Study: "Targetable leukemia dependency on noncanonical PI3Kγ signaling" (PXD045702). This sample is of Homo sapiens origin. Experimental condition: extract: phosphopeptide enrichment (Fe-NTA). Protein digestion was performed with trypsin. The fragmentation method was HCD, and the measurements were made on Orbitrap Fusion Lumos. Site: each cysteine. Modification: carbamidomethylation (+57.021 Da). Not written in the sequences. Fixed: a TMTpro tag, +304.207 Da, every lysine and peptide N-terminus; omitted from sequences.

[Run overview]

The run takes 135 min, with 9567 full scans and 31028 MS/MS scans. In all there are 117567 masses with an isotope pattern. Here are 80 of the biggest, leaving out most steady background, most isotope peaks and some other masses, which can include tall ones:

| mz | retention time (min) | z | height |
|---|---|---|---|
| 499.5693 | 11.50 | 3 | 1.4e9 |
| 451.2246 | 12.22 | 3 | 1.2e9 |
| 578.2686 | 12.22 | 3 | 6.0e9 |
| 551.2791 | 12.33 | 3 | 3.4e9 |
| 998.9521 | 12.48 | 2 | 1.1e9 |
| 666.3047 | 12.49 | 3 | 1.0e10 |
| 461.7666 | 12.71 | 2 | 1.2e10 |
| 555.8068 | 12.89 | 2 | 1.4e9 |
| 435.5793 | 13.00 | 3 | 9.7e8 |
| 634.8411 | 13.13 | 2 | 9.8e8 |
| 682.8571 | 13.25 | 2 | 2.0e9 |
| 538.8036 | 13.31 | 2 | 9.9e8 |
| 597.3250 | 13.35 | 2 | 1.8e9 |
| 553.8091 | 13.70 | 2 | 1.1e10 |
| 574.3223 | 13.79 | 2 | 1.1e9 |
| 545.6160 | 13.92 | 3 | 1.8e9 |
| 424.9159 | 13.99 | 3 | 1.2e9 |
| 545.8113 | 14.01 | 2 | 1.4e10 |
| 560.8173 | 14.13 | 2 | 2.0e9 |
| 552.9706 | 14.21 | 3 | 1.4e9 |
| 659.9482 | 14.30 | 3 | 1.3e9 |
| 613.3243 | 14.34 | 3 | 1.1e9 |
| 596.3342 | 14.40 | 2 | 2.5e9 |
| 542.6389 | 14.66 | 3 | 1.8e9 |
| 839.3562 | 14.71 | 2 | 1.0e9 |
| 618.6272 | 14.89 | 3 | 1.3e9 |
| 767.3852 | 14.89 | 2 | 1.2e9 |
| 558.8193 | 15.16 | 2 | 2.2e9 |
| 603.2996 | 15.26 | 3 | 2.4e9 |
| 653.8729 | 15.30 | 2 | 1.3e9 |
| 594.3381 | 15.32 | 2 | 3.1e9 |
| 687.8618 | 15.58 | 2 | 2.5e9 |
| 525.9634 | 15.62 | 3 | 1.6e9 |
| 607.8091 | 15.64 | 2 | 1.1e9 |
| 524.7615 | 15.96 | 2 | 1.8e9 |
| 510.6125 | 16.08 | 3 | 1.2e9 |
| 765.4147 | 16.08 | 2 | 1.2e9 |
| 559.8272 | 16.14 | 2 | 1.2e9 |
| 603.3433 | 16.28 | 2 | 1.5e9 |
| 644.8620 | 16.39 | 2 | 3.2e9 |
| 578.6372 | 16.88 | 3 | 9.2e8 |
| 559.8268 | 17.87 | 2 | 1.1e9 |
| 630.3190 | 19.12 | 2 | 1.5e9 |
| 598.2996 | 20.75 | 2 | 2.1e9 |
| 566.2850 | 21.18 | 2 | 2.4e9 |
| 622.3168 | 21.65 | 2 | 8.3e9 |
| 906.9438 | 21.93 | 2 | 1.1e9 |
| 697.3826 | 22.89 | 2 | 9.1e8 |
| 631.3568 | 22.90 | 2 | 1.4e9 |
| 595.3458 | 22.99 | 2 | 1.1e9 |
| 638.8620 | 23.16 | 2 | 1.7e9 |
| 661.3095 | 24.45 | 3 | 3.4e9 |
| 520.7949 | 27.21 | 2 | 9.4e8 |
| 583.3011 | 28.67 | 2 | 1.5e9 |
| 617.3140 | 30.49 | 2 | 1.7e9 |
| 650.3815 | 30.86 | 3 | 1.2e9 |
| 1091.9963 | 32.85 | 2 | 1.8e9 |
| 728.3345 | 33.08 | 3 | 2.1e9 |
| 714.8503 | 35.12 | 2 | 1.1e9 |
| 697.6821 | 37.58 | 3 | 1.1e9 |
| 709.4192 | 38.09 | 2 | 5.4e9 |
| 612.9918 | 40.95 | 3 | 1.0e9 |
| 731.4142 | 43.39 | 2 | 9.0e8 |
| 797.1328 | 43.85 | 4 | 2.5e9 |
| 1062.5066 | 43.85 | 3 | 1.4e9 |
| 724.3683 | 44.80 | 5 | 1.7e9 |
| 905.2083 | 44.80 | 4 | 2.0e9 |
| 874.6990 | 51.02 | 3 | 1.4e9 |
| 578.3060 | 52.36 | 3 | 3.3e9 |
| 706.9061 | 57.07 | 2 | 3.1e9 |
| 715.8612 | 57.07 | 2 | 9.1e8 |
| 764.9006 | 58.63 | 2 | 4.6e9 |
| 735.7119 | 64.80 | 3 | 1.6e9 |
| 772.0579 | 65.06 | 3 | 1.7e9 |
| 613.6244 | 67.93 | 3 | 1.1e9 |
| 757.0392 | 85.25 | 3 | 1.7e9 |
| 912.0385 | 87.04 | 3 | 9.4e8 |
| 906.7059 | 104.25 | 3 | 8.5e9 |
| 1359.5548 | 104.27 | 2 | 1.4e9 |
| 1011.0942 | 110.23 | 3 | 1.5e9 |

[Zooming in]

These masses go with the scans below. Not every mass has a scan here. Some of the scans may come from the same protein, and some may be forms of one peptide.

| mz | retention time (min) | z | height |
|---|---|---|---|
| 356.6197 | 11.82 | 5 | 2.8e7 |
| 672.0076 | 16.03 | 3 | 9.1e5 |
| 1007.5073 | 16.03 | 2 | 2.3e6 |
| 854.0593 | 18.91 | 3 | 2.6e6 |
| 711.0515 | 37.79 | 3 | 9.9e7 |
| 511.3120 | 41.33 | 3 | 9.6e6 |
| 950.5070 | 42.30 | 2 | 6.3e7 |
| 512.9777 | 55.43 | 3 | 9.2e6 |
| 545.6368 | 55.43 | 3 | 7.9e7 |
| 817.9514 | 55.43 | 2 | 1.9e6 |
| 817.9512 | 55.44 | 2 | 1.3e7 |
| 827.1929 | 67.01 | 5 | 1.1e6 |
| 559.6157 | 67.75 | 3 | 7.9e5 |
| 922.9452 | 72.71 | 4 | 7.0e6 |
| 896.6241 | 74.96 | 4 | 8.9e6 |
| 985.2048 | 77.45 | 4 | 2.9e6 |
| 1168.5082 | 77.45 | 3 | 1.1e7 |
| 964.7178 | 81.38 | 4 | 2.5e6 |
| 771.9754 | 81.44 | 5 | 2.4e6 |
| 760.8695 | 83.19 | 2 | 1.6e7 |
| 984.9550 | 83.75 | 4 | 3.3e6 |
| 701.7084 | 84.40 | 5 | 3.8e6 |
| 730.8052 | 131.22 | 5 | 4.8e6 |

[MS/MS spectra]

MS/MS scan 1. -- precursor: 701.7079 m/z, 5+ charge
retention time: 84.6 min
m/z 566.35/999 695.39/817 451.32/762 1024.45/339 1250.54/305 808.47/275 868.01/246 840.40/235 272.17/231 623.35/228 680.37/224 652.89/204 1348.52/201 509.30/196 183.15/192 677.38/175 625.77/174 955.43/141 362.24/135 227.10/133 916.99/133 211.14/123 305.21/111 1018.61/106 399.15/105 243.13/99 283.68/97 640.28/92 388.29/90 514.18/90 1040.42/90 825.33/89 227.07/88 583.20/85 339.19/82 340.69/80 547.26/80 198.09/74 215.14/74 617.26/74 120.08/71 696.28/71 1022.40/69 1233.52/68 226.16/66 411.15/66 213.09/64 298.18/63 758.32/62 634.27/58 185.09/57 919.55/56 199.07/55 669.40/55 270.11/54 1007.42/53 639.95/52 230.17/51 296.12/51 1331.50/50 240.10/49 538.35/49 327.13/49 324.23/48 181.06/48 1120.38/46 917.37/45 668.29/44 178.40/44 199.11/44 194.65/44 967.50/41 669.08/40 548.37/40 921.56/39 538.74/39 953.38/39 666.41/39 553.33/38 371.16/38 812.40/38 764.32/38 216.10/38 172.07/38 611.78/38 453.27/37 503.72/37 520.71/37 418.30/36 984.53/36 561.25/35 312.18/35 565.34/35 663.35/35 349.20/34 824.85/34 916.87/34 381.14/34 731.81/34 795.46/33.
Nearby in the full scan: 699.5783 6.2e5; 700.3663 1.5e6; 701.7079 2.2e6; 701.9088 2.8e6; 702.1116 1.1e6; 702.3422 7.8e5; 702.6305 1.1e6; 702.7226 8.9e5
Marked peaks: y1 +K (451.32), y1++ (226.16), y2 +D (566.35), y2++ (283.68), y3 +E (695.39), y4 +L (808.47), y5 +L (921.56), y6 +P (1018.61), y7++ +S (553.33), b1 +G (362.24), b2 +F (509.30), b3 +N (623.35), b4 +G (680.37), b5 +C (840.40), b6 +D (955.43), b9 +S[Phospho]PE (1348.52), y3-H2O (677.38), y3-H2O++ (339.19), b7-H3PO4 (1024.45), b9-H3PO4 (1250.54), b9-NH3 (1331.50), a5 (812.40), internal NG (172.07), internal PL-CO (183.15), internal SP (185.09), internal QS-H2O (198.09), internal PE-CO (199.11), internal PL (211.14), internal PD (213.09), internal LE-CO (215.14), internal QS (216.10), internal PE (227.10), internal LE (243.13), internal PDG (270.11), internal SPL (298.18), internal PLL (324.23), internal EPDG (399.15), internal PLLE (453.27), internal PDGED (514.18), immonium F (120.08), intact tag (305.21)
Candidate: GFNGCDS[Phospho]PEPDGEDS[Phospho]LEQSPLLEDK at M+1
Match confidence: 55%
Competing matches: GFNGCDS[Phospho]PEPDGEDSLEQS[Phospho]PLLEDK at M+1, 40%
Localization is not certain.
From: Myocyte-specific enhancer factor 2D (MEF2D, Q14814)

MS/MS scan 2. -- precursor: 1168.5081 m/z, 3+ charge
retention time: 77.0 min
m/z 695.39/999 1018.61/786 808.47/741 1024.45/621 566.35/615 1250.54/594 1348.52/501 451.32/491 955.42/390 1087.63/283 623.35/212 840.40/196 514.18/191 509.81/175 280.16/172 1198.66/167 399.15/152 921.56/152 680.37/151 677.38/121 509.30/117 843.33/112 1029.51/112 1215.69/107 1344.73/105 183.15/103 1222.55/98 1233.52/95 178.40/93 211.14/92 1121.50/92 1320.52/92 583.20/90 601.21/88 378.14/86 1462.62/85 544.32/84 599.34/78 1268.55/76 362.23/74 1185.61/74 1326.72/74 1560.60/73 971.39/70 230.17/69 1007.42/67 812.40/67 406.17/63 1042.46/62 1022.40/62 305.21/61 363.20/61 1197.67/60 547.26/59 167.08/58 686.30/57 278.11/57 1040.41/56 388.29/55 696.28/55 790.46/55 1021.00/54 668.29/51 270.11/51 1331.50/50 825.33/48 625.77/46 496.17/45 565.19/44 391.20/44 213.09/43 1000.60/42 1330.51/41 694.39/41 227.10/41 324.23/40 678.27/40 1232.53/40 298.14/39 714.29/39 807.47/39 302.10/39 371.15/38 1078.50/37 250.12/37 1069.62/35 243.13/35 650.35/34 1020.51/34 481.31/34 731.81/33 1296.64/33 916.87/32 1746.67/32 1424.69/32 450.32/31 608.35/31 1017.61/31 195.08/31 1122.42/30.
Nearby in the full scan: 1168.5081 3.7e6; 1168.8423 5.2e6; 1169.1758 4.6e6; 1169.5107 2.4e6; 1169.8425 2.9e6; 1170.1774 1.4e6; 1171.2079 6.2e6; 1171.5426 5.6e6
Marked peaks: y1 +K (451.32), y2 +D (566.35), y3 +E (695.39), y4 +L (808.47), y5 +L (921.56), y6 +P (1018.61), y6++ (509.81), y7 +S[Phospho] (1185.61), y16++ (1078.50), b1 +G (362.23), b2 +F (509.30), b3 +N (623.35), b4 +G (680.37), b5 +C (840.40), b6 +D (955.42), b7 +S[Phospho] (1122.42), b9 +PE (1348.52), b11 +PD (1560.60), b13 +GE (1746.67), y3-H2O (677.38), y4-H2O (790.46), y6-H2O (1000.60), y7-H3PO4 (1087.63), y7-H3PO4++ (544.32), y8-H3PO4 (1215.69), y8-NH3 (1296.64), y8-H3PO4++ (608.35), y9-H3PO4 (1344.73), y9-H2O (1424.69), y16-H3PO4++ (1029.51), b7-H3PO4 (1024.45), b8-H3PO4 (1121.50), b9-H3PO4 (1250.54), b9-H2O (1330.51), b9-NH3 (1331.50), b11-H3PO4 (1462.62), a2 (481.31), a5 (812.40), a9 (1320.52), internal PL-CO (183.15), internal PL (211.14), internal PD (213.09), internal PE (227.10), internal LE (243.13), internal PDG (270.11), internal DGE (302.10), internal PLL (324.23), internal S[Phospho]PL (378.14), internal EPDG (399.15), internal PDGED (514.18), internal PDGEDS (601.21), intact tag (305.21)
Candidate: GFNGCDS[Phospho]PEPDGEDSLEQS[Phospho]PLLEDK
Match confidence: 99%
From: Myocyte-specific enhancer factor 2D (MEF2D, Q14814)

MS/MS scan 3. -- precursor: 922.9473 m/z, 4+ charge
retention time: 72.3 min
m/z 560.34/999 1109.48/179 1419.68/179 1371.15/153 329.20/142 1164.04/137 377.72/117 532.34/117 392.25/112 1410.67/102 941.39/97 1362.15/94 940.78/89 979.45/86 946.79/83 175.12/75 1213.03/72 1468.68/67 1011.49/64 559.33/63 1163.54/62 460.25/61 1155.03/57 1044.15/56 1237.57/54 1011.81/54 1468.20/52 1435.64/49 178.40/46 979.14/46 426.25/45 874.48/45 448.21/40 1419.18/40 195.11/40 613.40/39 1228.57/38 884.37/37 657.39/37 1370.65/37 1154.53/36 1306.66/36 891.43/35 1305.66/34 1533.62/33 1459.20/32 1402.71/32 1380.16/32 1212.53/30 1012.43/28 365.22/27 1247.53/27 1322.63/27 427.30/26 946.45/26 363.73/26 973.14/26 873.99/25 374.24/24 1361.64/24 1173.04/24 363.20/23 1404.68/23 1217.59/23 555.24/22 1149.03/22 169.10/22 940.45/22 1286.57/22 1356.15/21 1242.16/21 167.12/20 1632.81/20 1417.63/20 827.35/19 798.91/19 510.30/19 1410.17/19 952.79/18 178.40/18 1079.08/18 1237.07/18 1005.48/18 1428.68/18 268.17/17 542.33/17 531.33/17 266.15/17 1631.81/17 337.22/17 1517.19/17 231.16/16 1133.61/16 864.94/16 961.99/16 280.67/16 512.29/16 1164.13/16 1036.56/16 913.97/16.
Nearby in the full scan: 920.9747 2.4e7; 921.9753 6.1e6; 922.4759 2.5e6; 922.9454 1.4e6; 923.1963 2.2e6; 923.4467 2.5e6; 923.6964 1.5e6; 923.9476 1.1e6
Marked peaks: y1 +R (175.12), y4 +TGD (448.21), y7 +SYE (827.35), y8 +G (884.37), y9 +G (941.39), y10 +A (1012.43), y11 +P (1109.48), y11++ (555.24), y15 (1533.62), y24++ (1212.53), b1 +S (392.25), b3 +PA (560.34), b4 +P (657.39), y15-H3PO4 (1435.64), y24-H3PO4++ (1163.54), y25-H3PO4++ (1237.07), y28-H3PO4++ (1370.65), y29-H3PO4++ (1419.18), b3-H2O (542.33), a3 (532.34), internal PAP (266.15), internal PAV (268.17), internal PAPP (363.20), internal PPAV (365.22), internal PAPPP (460.25), internal PPAVF (512.29), y24-H3PO4++ iso1 (1164.04), y24++ iso1 (1213.03)
Candidate: SPAPPPPAVFPAARPEPGDGLSS[Phospho]PAGGSYETGDR
Match confidence: 75%
Competing matches: SPAPPPPAVFPAARPEPGDGLS[Phospho]SPAGGSYETGDR, 10%
Localization is not certain.
From: Myocyte-specific enhancer factor 2D (MEF2D, Q14814)

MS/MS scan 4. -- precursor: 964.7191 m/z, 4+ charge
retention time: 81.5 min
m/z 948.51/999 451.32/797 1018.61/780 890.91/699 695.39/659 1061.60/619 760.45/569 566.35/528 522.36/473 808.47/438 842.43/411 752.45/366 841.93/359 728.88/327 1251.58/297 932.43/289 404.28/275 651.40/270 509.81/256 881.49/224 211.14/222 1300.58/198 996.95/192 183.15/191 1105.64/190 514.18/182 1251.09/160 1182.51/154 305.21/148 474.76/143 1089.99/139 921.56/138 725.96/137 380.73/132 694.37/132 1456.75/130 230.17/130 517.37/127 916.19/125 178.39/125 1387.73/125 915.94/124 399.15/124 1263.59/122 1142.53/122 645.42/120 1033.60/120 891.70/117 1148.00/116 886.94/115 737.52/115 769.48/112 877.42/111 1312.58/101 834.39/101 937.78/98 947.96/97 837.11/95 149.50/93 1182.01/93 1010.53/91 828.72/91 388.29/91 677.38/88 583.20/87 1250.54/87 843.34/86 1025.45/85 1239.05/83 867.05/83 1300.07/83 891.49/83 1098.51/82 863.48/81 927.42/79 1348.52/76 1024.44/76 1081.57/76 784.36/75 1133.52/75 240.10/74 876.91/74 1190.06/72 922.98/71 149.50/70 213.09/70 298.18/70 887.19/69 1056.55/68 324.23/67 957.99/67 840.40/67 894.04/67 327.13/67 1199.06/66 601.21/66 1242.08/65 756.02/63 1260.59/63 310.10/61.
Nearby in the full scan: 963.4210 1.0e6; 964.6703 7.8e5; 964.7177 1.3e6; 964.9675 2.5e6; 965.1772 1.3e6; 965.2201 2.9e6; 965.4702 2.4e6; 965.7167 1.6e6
Compared with scan 2, the neutral mass is about 352.34 Da heavier. Recurring here: scan 2's y1, y2, y3, y4, y5, y6 and y6++.
Marked peaks: y1 +K (451.32), y2 +D (566.35), y3 +E (695.39), y4 +L (808.47), y5 +L (921.56), y6 +P (1018.61), y6++ (509.81), y7 +S (1105.64), b1 +K (737.52), b7 (1387.73), b7++ (694.37), b10++ +S[Phospho]PE (890.91), b12++ +PD (996.95), b14++ +GE (1089.99), y3-H2O (677.38), b8-H3PO4 (1456.75), b8-H3PO4++ (728.88), b10-H3PO4++ (841.93), b12-H3PO4++ (947.96), b15-H3PO4++ (1098.51), b16-H2O++ (1182.01), b16-NH3++ (1182.51), b17-NH3++ (1239.05), internal SPL (298.18), internal PLL (324.23), internal EPDG (399.15), internal PDGED (514.18), internal PDGEDS (601.21), intact tag (305.21), b10-H3PO4++ iso1 (842.43)
Candidate: KGFNGCDS[Phospho]PEPDGEDSLEQSPLLEDK
Match confidence: 99%
From: Myocyte-specific enhancer factor 2D (MEF2D, Q14814)

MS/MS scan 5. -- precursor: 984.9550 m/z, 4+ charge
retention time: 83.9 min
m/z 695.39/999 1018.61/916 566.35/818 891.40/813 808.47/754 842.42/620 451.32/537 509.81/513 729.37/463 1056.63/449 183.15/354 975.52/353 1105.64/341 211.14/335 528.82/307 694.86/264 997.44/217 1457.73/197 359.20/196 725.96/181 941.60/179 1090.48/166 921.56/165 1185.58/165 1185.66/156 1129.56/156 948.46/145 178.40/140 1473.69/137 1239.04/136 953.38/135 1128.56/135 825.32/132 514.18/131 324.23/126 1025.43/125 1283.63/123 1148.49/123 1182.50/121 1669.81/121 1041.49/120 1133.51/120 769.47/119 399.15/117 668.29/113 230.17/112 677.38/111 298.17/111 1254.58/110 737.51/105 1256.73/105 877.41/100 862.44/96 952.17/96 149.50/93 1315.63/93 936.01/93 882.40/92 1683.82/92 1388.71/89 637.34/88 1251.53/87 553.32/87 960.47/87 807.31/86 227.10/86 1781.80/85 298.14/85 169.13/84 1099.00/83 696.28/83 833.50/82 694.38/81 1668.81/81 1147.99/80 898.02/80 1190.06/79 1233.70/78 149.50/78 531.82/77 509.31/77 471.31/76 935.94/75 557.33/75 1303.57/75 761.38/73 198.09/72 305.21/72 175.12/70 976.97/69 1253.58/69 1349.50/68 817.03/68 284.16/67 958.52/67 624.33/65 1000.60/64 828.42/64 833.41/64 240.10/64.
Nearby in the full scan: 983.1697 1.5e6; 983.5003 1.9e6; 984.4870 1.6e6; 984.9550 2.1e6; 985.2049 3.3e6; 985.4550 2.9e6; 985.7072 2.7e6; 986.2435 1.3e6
Compared with scan 4, the neutral mass is about 80.94 Da heavier. Shared peaks include that scan's y1, y2, y3, y4, y5, y6, y6++ and y7.
Marked peaks: y1 +K (451.32), y2 +D (566.35), y3 +E (695.39), y4 +L (808.47), y5 +L (921.56), y6 +P (1018.61), y6++ (509.81), y7 +S (1105.64), y7++ (553.32), y8 +Q (1233.70), b1 +K (737.51), b3 +GF (941.60), b3++ (471.31), b4 +N[Deamidated] (1056.63), b4++ (528.82), b5++ +G (557.33), b6++ +C (637.34), b7 +D (1388.71), b7++ (694.86), b10 +S[Phospho]PE (1781.80), b10++ (891.40), b12++ +PD (997.44), b14++ +GE (1090.48), b15++ +D (1147.99), y3-H2O (677.38), y6-H2O (1000.60), b8-H3PO4 (1457.73), b8-H3PO4++ (729.37), b10-H3PO4 (1683.82), b10-H3PO4++ (842.42), b10-H2O++ (882.40), b12-H3PO4++ (948.46), b13-H3PO4++ (976.97), b14-H3PO4++ (1041.49), b15-H3PO4++ (1099.00), b16-H3PO4++ (1182.50), b17-H3PO4++ (1239.04), b18-H3PO4++ (1303.57), internal PL-CO (183.15), internal PL (211.14), internal PE (227.10), internal SPL (298.17), internal PLL (324.23), internal EPDG (399.15), internal PDGED (514.18), intact tag (305.21), b15++ iso1 (1148.49)
Candidate: KGFN[Deamidated]GCDS[Phospho]PEPDGEDS[Phospho]LEQSPLLEDK
Match confidence: 90%
From: Myocyte-specific enhancer factor 2D (MEF2D, Q14814)

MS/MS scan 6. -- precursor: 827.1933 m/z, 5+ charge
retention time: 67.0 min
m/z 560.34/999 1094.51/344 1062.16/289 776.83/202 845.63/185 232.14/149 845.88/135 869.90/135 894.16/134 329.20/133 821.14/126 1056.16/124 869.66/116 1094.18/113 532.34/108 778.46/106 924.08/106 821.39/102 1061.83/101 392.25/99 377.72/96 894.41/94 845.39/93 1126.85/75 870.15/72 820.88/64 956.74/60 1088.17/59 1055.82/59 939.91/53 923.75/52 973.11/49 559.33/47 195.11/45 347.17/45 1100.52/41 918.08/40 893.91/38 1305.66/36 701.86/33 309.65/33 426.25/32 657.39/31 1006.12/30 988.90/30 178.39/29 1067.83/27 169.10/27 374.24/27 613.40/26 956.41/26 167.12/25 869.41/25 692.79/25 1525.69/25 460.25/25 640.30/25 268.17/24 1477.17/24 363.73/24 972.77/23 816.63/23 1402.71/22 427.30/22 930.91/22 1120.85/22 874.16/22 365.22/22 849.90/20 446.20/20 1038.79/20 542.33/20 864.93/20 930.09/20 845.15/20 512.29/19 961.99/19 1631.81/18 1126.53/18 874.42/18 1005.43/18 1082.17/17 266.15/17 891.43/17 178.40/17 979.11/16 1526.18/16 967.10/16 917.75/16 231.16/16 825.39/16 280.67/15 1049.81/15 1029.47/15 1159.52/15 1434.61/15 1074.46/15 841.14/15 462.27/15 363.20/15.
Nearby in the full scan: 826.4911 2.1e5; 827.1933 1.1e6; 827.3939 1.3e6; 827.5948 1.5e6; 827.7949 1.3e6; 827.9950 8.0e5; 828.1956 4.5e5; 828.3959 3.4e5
Marked peaks: y2 +GR (232.14), y3 +D (347.17), y5++ +RD (309.65), y8++ +TGD (446.20), y13++ (692.79), y15++ +PA (776.83), y19++ (988.90), y28+++ (956.41), y29+++ +F (1005.43), b1 +S (392.25), b3 +PA (560.34), b4 +P (657.39), y19-H3PO4++ (939.91), y22-H3PO4++ (1074.46), b3-H2O (542.33), a3 (532.34), internal PAP (266.15), internal PAV (268.17), internal PAPP (363.20), internal PPAV (365.22), internal PAPPP (460.25), internal PPPAV (462.27), internal PPAVF (512.29), y28+++ iso1 (956.74)
Candidate: SPAPPPPAVFPAARPEPGDGLSS[Phospho]PAGGSYETGDRDDGR
Match confidence: 80%
Competing matches: SPAPPPPAVFPAARPEPGDGLS[Phospho]SPAGGSYETGDRDDGR, 5%
Localization is not certain.
From: Myocyte-specific enhancer factor 2D (MEF2D, Q14814)

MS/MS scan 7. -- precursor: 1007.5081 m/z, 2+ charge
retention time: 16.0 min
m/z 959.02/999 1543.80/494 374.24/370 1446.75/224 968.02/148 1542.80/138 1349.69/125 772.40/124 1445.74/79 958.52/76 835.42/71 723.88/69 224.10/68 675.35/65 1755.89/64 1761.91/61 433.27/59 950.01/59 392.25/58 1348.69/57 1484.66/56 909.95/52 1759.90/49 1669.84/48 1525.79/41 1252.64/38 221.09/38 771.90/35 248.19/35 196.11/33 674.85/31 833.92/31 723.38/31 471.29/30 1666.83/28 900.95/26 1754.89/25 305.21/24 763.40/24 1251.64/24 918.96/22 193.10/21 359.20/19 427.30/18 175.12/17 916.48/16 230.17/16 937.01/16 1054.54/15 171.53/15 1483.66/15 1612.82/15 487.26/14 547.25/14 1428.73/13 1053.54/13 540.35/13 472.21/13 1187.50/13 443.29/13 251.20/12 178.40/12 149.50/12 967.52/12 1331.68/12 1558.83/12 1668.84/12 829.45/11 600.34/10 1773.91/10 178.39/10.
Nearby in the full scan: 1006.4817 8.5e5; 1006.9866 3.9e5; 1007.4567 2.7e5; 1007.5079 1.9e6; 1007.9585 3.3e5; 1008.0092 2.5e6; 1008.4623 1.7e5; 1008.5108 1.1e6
Marked peaks: y1 +R (175.12), y3 +PS (359.20), y5 +GA (487.26), y6 +L (600.34), y8 +TQ (829.45), y9 +S (916.48), y10 +H (1053.54), y12 +PT (1251.64), y13 +P (1348.69), y13++ (674.85), y14 +P (1445.74), y14++ (723.38), y15 +P (1542.80), y15++ (771.90), b1 +S[Phospho] (472.21), y13-NH3 (1331.68), y14-NH3 (1428.73), b2-H3PO4 (471.29), p-H3PO4++ (958.52), intact tag (305.21), y10 iso1 (1054.54)
Candidate: S[Phospho]PPPPTHSTQLGAPSR
Match confidence: 99%
From: Myocyte-specific enhancer factor 2D (MEF2D, Q14814)

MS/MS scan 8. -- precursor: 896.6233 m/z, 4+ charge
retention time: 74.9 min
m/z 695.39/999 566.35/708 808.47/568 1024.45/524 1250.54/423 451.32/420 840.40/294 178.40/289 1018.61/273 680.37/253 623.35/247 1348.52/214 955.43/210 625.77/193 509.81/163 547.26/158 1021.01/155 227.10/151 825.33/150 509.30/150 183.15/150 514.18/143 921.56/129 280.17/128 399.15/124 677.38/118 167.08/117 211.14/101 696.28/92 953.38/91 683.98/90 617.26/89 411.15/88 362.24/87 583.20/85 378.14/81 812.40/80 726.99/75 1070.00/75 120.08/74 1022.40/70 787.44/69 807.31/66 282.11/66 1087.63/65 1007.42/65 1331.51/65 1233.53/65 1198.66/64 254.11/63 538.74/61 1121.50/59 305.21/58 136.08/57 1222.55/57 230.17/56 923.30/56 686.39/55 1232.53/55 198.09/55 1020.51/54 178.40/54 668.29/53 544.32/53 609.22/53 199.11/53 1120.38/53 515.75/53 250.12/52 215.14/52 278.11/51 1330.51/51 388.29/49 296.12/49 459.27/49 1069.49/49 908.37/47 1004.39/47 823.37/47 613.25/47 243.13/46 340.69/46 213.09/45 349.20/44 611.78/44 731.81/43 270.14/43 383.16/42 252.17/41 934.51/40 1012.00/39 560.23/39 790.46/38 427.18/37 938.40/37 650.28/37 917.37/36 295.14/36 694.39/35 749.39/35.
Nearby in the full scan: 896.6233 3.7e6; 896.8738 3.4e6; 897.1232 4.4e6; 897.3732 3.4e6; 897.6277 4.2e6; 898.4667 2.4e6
Compared with scan 2, this peptide measures about 79.96 Da heavier. The peaks in common include scan 2's b9, y1, y2, y3, y4, y5, y6 and y6++.
Marked peaks: y1 +K (451.32), y2 +D (566.35), y3 +E (695.39), y4 +L (808.47), y5 +L (921.56), y6 +P (1018.61), y6++ (509.81), b1 +G (362.24), b2 +F (509.30), b3 +N (623.35), b4 +G (680.37), b5 +C (840.40), b6 +D (955.43), b9 +S[Phospho]PE (1348.52), y3-H2O (677.38), y4-H2O (790.46), y7-H3PO4 (1087.63), y7-H3PO4++ (544.32), y16-H3PO4++ (1069.49), b5-NH3 (823.37), b6-NH3 (938.40), b7-H3PO4 (1024.45), b8-H3PO4 (1121.50), b9-H3PO4 (1250.54), b9-H2O (1330.51), a5 (812.40), internal PL-CO (183.15), internal PE-CO (199.11), internal PL (211.14), internal PD (213.09), internal LE-CO (215.14), internal PE (227.10), internal LE (243.13), internal S[Phospho]PL (378.14), internal EPDG (399.15), internal PDGED (514.18), immonium F (120.08), intact tag (305.21), y16-H3PO4++ iso1 (1070.00), b9-H2O iso1 (1331.51)
Candidate: GFNGCDS[Phospho]PEPDGEDS[Phospho]LEQS[Phospho]PLLEDK
Match confidence: 98%
From: Myocyte-specific enhancer factor 2D (MEF2D, Q14814)

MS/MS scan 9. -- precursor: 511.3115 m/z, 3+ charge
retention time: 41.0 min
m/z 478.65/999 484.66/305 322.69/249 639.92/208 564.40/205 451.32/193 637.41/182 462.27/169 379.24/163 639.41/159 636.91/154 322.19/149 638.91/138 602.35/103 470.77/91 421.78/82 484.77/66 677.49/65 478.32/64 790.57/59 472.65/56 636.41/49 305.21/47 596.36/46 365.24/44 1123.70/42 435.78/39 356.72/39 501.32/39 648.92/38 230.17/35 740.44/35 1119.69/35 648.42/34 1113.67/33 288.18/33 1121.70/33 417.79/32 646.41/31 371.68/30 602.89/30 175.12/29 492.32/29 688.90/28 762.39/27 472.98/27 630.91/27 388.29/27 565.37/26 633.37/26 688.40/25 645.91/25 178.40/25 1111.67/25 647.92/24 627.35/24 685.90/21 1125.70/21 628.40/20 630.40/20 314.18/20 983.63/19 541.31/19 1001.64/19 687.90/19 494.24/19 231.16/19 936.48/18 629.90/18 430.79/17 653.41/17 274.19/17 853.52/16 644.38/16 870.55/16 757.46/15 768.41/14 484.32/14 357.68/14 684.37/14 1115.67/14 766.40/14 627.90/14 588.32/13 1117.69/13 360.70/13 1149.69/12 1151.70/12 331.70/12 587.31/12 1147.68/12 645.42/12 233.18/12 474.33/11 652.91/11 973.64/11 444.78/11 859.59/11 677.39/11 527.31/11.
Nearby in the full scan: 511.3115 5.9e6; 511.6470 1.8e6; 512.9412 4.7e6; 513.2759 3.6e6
Marked peaks: y1 +K (451.32), y2 +L (564.40), y3 +I (677.49), y4 +L (790.57), b1++ +R (231.16), b2++ +N (288.18), b3++ +S[Phospho] (371.68), b5++ +LI (484.77), b6++ +L (541.31), y5-H3PO4 (859.59), y6-H3PO4 (973.64), b3-H3PO4 (644.38), b3-H3PO4++ (322.69), b4-H3PO4 (757.46), b4-H3PO4++ (379.24), b5-H3PO4 (870.55), b5-H3PO4++ (435.78), b6-H3PO4 (983.63), b6-H3PO4++ (492.32), p-H3PO4+++ (478.65), intact tag (305.21)
Candidate: RNS[Phospho]LILK
Match confidence: 90%

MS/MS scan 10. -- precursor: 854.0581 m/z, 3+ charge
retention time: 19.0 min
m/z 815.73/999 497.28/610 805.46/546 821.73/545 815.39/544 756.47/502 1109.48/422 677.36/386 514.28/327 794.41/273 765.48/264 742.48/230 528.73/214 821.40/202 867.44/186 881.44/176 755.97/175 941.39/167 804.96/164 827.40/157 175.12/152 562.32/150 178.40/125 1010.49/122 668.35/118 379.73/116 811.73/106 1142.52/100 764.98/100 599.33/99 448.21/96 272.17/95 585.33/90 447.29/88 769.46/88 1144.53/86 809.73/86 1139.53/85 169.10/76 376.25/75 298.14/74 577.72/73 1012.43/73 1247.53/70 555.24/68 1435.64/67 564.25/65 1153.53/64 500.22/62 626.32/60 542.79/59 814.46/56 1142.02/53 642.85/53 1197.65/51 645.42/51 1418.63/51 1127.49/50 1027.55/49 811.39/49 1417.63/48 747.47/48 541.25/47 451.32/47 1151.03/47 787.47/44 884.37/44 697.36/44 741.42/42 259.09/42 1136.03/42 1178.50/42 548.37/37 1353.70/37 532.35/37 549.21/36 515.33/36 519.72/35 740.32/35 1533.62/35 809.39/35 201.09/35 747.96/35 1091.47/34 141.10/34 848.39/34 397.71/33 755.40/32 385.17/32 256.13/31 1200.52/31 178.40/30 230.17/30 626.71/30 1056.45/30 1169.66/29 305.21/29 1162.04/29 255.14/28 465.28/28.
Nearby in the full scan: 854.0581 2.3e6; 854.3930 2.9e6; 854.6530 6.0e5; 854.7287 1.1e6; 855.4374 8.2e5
Marked peaks: y1 +R (175.12), y4 +TGD (448.21), y6 +YE (740.32), y8 +GS (884.37), y9 +G (941.39), y10 +A (1012.43), y11 +P (1109.48), y11++ (555.24), y15 (1533.62), b1 +A (376.25), b2 +R (532.35), b4++ +PE (379.73), b7 +PGD (1027.55), b7++ (514.28), b8++ +G (542.79), b9 +L (1197.65), b9++ (599.33), b10++ +S (642.85), y11-H2O (1091.47), y12-H3PO4 (1178.50), y15-H3PO4 (1435.64), b2-NH3 (515.33), b4-NH3 (741.42), b11-H3PO4 (1353.70), b11-H3PO4++ (677.36), a9 (1169.66), p-H3PO4+++ (821.40), p-NH3+++ (848.39), intact tag (305.21), p-H3PO4+++ iso1 (821.73)
Candidate: ARPEPGDGLSS[Phospho]PAGGSYETGDR
Match confidence: 99%
From: Myocyte-specific enhancer factor 2D (MEF2D, Q14814)

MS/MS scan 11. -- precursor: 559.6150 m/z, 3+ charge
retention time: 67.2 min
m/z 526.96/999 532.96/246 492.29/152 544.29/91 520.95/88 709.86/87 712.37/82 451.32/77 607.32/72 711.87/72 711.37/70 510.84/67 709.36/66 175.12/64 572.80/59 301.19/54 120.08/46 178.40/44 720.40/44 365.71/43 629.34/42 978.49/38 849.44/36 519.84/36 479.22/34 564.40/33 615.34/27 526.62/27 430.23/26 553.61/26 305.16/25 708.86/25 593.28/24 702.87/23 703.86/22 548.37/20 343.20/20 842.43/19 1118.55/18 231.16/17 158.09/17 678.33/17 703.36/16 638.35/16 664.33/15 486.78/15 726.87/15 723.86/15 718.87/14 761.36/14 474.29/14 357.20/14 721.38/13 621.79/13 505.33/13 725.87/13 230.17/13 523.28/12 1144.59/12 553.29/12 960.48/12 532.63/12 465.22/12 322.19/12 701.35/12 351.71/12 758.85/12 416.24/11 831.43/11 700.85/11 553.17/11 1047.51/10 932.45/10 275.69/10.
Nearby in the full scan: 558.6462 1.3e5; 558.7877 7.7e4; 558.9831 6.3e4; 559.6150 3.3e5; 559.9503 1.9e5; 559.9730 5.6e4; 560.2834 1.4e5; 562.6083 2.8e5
Marked peaks: y1 +R (175.12), y2 +F (322.19), y4 +GL (492.29), y5 +D (607.32), y6 +L (720.40), y7 +E (849.44), y8 +E (978.49), b1++ +R (231.16), b5++ (479.22), b7++ +LD (593.28), b8++ +G (621.79), b9++ +L (678.33), y1-NH3 (158.09), y2-NH3 (305.16), y7-H2O (831.43), y8-H2O (960.48), y9-H3PO4 (1047.51), y10-H3PO4 (1118.55), b3-H3PO4++ (301.19), b4-H3PO4++ (365.71), b5-H3PO4++ (430.23), b6-H3PO4++ (486.78), b7-H3PO4++ (544.29), b8-H3PO4 (1144.59), b8-H3PO4++ (572.80), b9-H3PO4++ (629.34), b10-H3PO4++ (702.87), p-H3PO4+++ (526.96), p-H2O+++ (553.61), immonium F (120.08)
Candidate: RAS[Phospho]EELDGLFR
Match confidence: 99%
From: Myocyte-specific enhancer factor 2D (MEF2D, Q14814)

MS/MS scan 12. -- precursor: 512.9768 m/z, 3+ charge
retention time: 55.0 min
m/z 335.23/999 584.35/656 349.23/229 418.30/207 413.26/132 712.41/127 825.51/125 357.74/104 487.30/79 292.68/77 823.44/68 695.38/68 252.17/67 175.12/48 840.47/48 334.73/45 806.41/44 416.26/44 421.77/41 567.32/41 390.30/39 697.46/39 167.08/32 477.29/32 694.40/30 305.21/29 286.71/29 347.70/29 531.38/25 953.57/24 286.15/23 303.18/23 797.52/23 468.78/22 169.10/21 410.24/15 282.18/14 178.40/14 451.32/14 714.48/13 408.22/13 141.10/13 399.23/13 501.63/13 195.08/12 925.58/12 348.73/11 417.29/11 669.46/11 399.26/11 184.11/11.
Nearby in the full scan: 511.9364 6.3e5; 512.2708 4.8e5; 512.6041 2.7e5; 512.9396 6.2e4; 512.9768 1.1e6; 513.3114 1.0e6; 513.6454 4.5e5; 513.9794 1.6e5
Marked peaks: y1 +R (175.12), y2 +Q (303.18), y3 +L (416.26), y4 +A (487.30), y5 +P (584.35), y5++ (292.68), y6 +Q (712.41), y7 +Q (840.47), b1 +L (418.30), b2 +L (531.38), b4 +S[Dehydrated]P (697.46), b5 +Q (825.51), b6 +Q (953.57), y2-NH3 (286.15), y3-NH3 (399.23), y5-NH3 (567.32), y6-NH3 (695.38), y7-NH3 (823.44), a1 (390.30), a4 (669.46), a5 (797.52), a6 (925.58), internal PA-CO (141.10), internal S[Dehydrated]P (167.08), internal PA (169.10), internal PAL (282.18), internal LS[Dehydrated]PQ (408.22), internal QPAL (410.24), intact tag (305.21)
Candidate: LLS[Dehydrated]PQQPALQR
Match confidence: 90%
From: Myocyte-specific enhancer factor 2D (MEF2D, Q14814)

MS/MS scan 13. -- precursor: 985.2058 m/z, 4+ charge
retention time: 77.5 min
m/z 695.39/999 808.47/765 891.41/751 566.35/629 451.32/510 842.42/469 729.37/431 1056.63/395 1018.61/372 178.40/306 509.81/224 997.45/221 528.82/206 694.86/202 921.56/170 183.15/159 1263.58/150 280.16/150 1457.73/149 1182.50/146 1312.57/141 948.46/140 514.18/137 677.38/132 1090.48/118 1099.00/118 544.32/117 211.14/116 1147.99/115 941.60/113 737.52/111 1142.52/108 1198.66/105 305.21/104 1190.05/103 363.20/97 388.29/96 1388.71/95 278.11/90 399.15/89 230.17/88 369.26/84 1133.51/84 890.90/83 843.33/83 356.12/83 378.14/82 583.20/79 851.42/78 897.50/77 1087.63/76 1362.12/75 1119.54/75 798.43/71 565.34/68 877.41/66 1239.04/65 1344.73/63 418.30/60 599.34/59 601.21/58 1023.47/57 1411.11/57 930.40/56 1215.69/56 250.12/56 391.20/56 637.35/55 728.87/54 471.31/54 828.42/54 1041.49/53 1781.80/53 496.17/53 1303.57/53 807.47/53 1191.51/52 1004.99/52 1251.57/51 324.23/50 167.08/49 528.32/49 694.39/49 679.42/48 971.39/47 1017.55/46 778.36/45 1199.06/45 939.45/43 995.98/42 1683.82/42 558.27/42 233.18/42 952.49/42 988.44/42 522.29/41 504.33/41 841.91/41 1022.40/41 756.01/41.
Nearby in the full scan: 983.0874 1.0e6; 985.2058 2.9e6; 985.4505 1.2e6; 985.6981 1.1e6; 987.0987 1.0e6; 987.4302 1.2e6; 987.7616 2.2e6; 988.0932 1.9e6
Marked peaks: y1 +K (451.32), y2 +D (566.35), y3 +E (695.39), y4 +L (808.47), y5 +L (921.56), y6 +P (1018.61), y6++ (509.81), b1 +K (737.52), b1++ (369.26), b3 +GF (941.60), b3++ (471.31), b4 +N[Deamidated] (1056.63), b4++ (528.82), b6++ +GC (637.35), b7 +D (1388.71), b7++ (694.86), b8++ +S[Phospho] (778.36), b10 +PE (1781.80), b10++ (891.41), b12++ +PD (997.45), b14++ +GE (1090.48), b15++ +D (1147.99), y3-H2O (677.38), y7-H2O (1087.63), y7-H2O++ (544.32), y8-H2O (1215.69), y9-H2O (1344.73), b8-H3PO4 (1457.73), b8-H3PO4++ (729.37), b10-H3PO4 (1683.82), b10-H3PO4++ (842.42), b12-H3PO4++ (948.46), b12-H2O++ (988.44), b14-H3PO4++ (1041.49), b15-H3PO4++ (1099.00), b16-H3PO4++ (1182.50), b17-H3PO4++ (1239.04), b18-H3PO4++ (1303.57), b20-H3PO4++ (1411.11), internal PL-CO (183.15), internal PL (211.14), internal PLL (324.23), internal EPDG (399.15), internal PDGED (514.18), intact tag (305.21)
Candidate: KGFN[Deamidated]GCDS[Phospho]PEPDGEDS[Phospho]LEQSPLLEDK at M+1
Match confidence: 90%
From: Myocyte-specific enhancer factor 2D (MEF2D, Q14814)

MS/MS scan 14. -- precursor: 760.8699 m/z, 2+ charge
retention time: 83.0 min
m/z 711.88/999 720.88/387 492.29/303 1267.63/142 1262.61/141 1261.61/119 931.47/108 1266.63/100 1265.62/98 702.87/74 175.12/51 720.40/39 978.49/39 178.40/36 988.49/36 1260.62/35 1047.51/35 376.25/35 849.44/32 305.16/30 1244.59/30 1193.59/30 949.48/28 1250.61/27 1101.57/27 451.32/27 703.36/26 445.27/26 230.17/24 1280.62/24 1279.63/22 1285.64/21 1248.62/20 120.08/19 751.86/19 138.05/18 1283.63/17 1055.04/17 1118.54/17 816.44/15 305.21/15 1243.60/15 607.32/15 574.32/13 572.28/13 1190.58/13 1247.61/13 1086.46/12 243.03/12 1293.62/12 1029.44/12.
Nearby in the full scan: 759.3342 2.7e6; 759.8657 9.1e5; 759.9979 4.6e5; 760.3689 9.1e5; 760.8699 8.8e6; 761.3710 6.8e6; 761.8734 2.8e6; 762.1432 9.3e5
Compared with scan 11, this peptide measures about 156.10 Da lighter. Recurring here: scan 11's y1, y4, y5, y6, y7 and y8.
Marked peaks: y1 +R (175.12), y4 +GLF (492.29), y5 +D (607.32), y6 +L (720.40), y7 +E (849.44), y8 +E (978.49), b1 +A (376.25), b6 (1029.44), b7 +G (1086.46), y2-NH3 (305.16), y9-H3PO4 (1047.51), b2-H3PO4 (445.27), b3-H3PO4 (574.32), b4-H3PO4 (703.36), b5-H3PO4 (816.44), b6-H3PO4 (931.47), b7-H3PO4 (988.49), b8-H3PO4 (1101.57), p-H3PO4++ (711.88), p-H2O++ (751.86), immonium F (120.08), intact tag (305.21)
Candidate: AS[Phospho]EELDGLFR
Match confidence: 99%
From: Myocyte-specific enhancer factor 2D (MEF2D, Q14814)

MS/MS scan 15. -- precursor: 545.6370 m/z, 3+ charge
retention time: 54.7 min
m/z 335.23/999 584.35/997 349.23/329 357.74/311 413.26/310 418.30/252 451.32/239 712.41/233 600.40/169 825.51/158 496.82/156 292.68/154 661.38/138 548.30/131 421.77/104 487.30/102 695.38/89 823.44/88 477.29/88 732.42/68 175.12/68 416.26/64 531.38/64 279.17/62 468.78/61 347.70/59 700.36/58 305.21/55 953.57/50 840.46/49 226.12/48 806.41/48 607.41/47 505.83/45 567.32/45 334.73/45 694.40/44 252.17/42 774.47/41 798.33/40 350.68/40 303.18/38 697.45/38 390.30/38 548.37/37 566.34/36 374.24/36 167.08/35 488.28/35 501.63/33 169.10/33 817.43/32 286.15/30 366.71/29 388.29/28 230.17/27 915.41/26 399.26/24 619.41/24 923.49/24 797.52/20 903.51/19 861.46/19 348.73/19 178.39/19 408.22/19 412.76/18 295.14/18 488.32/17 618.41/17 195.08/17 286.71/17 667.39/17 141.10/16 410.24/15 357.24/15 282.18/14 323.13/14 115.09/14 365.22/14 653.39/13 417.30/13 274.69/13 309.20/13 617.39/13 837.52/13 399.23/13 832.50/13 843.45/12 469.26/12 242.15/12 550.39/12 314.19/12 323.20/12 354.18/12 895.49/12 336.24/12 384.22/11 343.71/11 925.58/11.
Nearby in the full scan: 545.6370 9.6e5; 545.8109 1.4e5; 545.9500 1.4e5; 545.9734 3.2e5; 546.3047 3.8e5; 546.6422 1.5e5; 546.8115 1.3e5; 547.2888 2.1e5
Compared with scan 12, this peptide measures about 97.98 Da heavier. The peaks in common include scan 12's y1, y2, y3, y4, y5, y5++, y6 and y7. Moved by the same mass: scan 12's b5 to 923.49.
Marked peaks: y1 +R (175.12), y2 +Q (303.18), y3 +L (416.26), y4 +A (487.30), y5 +P (584.35), y5++ (292.68), y6 +Q (712.41), y7 +Q (840.46), y8++ +P (469.26), b1 +L (418.30), b2 +L (531.38), b5 +S[Phospho]PQ (923.49), y2-NH3 (286.15), y3-NH3 (399.23), y5-NH3 (567.32), y6-NH3 (695.38), y7-NH3 (823.44), b3-H3PO4 (600.40), b4-H3PO4 (697.45), b5-H3PO4 (825.51), b6-H3PO4 (953.57), a1 (390.30), a5 (895.49), internal PAL (282.18), internal PQQ (354.18), internal QPAL (410.24), intact tag (305.21)
Candidate: LLS[Phospho]PQQPALQR
Match confidence: 99%
From: Myocyte-specific enhancer factor 2D (MEF2D, Q14814)

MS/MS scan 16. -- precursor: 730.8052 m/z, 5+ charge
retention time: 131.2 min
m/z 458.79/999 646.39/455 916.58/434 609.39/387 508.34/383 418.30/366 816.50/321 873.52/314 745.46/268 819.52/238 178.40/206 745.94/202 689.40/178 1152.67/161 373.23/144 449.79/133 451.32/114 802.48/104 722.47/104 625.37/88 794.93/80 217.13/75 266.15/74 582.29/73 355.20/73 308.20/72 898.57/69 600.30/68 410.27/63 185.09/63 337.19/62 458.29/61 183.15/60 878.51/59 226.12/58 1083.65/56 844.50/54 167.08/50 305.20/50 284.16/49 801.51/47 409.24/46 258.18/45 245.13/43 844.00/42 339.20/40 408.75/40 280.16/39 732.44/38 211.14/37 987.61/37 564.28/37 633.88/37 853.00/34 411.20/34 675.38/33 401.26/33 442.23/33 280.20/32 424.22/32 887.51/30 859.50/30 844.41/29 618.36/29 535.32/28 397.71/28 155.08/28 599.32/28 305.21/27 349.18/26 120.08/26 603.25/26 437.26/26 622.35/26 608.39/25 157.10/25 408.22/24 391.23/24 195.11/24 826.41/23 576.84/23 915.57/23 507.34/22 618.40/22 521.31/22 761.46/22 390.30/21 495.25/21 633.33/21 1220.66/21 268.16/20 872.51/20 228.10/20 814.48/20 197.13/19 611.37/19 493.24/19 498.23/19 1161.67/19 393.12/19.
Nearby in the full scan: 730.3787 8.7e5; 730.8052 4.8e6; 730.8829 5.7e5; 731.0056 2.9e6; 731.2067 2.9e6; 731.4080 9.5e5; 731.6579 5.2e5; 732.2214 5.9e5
Marked peaks: y1 +K (451.32), y2 +G (508.34), y3 +T (609.39), y3++ (305.20), y4 +L (722.47), y5 +P (819.52), y5++ (410.27), y6 +P (916.58), y6++ (458.79), y7 +A (987.61), y9 +SS (1161.67), b1 +L (418.30), b3 +PM (646.39), b4 +V (745.46), b5 +A (816.50), b6 +G (873.52), b8 +PL (1083.65), y5-H2O (801.51), y5-H2O++ (401.26), y6-H2O (898.57), y6-H2O++ (449.79), b9-H3PO4 (1152.67), a1 (390.30), a3 (618.40), internal GP (155.08), internal SP-CO (157.10), internal SP-H2O (167.08), internal PL-CO (183.15), internal SP (185.09), internal PP (195.11), internal PL (211.14), internal PF-CO (217.13), internal PQ (226.12), internal PF (245.13), internal APP (266.15), internal GPL (268.16), internal PSV (284.16), internal PPL (308.20), internal PQL (339.20), internal PSVA (355.20), internal S[Phospho]PQ (393.12), internal PPLT (409.24), internal PSVAS (442.23), internal PFPSVA (599.32), internal PLS[Phospho]PQ (603.25), immonium F (120.08), intact tag (305.21)
Candidate: LPMVAGPLS[Phospho]PQLLTSPFPSVASSAPPLTGK at M+1
Match confidence: 99%
From: POZ-, AT hook-, and zinc finger-containing protein 1 (PATZ1, Q9HBE1)

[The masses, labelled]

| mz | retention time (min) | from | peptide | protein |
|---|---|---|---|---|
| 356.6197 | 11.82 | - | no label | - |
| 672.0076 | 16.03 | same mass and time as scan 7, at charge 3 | S[Phospho]PPPPTHSTQLGAPSR | MEF2D |
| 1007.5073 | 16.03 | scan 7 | S[Phospho]PPPPTHSTQLGAPSR | MEF2D |
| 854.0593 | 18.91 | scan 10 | ARPEPGDGLSS[Phospho]PAGGSYETGDR | MEF2D |
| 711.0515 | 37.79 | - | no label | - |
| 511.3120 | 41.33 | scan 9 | RNS[Phospho]LILK | - |
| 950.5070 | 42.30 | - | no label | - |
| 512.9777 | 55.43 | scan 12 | LLS[Dehydrated]PQQPALQR | MEF2D |
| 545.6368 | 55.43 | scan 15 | LLS[Phospho]PQQPALQR | MEF2D |
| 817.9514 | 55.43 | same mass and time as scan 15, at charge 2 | LLS[Phospho]PQQPALQR | MEF2D |
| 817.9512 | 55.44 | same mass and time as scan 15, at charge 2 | LLS[Phospho]PQQPALQR | MEF2D |
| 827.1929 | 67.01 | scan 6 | SPAPPPPAVFPAARPEPGDGLSS[Phospho]PAGGSYETGDRDDGR (site uncertain) | MEF2D |
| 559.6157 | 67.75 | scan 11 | RAS[Phospho]EELDGLFR | MEF2D |
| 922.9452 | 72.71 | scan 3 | SPAPPPPAVFPAARPEPGDGLSS[Phospho]PAGGSYETGDR (site uncertain) | MEF2D |
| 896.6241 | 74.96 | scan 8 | GFNGCDS[Phospho]PEPDGEDS[Phospho]LEQS[Phospho]PLLEDK | MEF2D |
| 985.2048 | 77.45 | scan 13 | KGFN[Deamidated]GCDS[Phospho]PEPDGEDS[Phospho]LEQSPLLEDK at M+1 | MEF2D |
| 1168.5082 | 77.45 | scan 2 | GFNGCDS[Phospho]PEPDGEDSLEQS[Phospho]PLLEDK | MEF2D |
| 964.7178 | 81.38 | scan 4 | KGFNGCDS[Phospho]PEPDGEDSLEQSPLLEDK | MEF2D |
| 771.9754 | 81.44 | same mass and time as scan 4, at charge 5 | KGFNGCDS[Phospho]PEPDGEDSLEQSPLLEDK | MEF2D |
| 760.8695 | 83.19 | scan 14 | AS[Phospho]EELDGLFR | MEF2D |
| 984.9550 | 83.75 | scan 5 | KGFN[Deamidated]GCDS[Phospho]PEPDGEDS[Phospho]LEQSPLLEDK | MEF2D |
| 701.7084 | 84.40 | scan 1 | GFNGCDS[Phospho]PEPDGEDS[Phospho]LEQSPLLEDK at M+1 (site uncertain) | MEF2D |
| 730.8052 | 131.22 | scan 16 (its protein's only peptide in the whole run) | LPMVAGPLS[Phospho]PQLLTSPFPSVASSAPPLTGK at M+1 | PATZ1 (rests on one peptide) |

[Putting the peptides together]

- Scans 1, 2, 3, 4, 5, 6, 7, 8, 10, 11, 12, 13, 14 and 15: 9 peptides of Myocyte-specific enhancer factor 2D (MEF2D, Q14814). These scans cover residues 91-116, 119-129, 178-188, 251-266 and 450-487 of its 521 residues.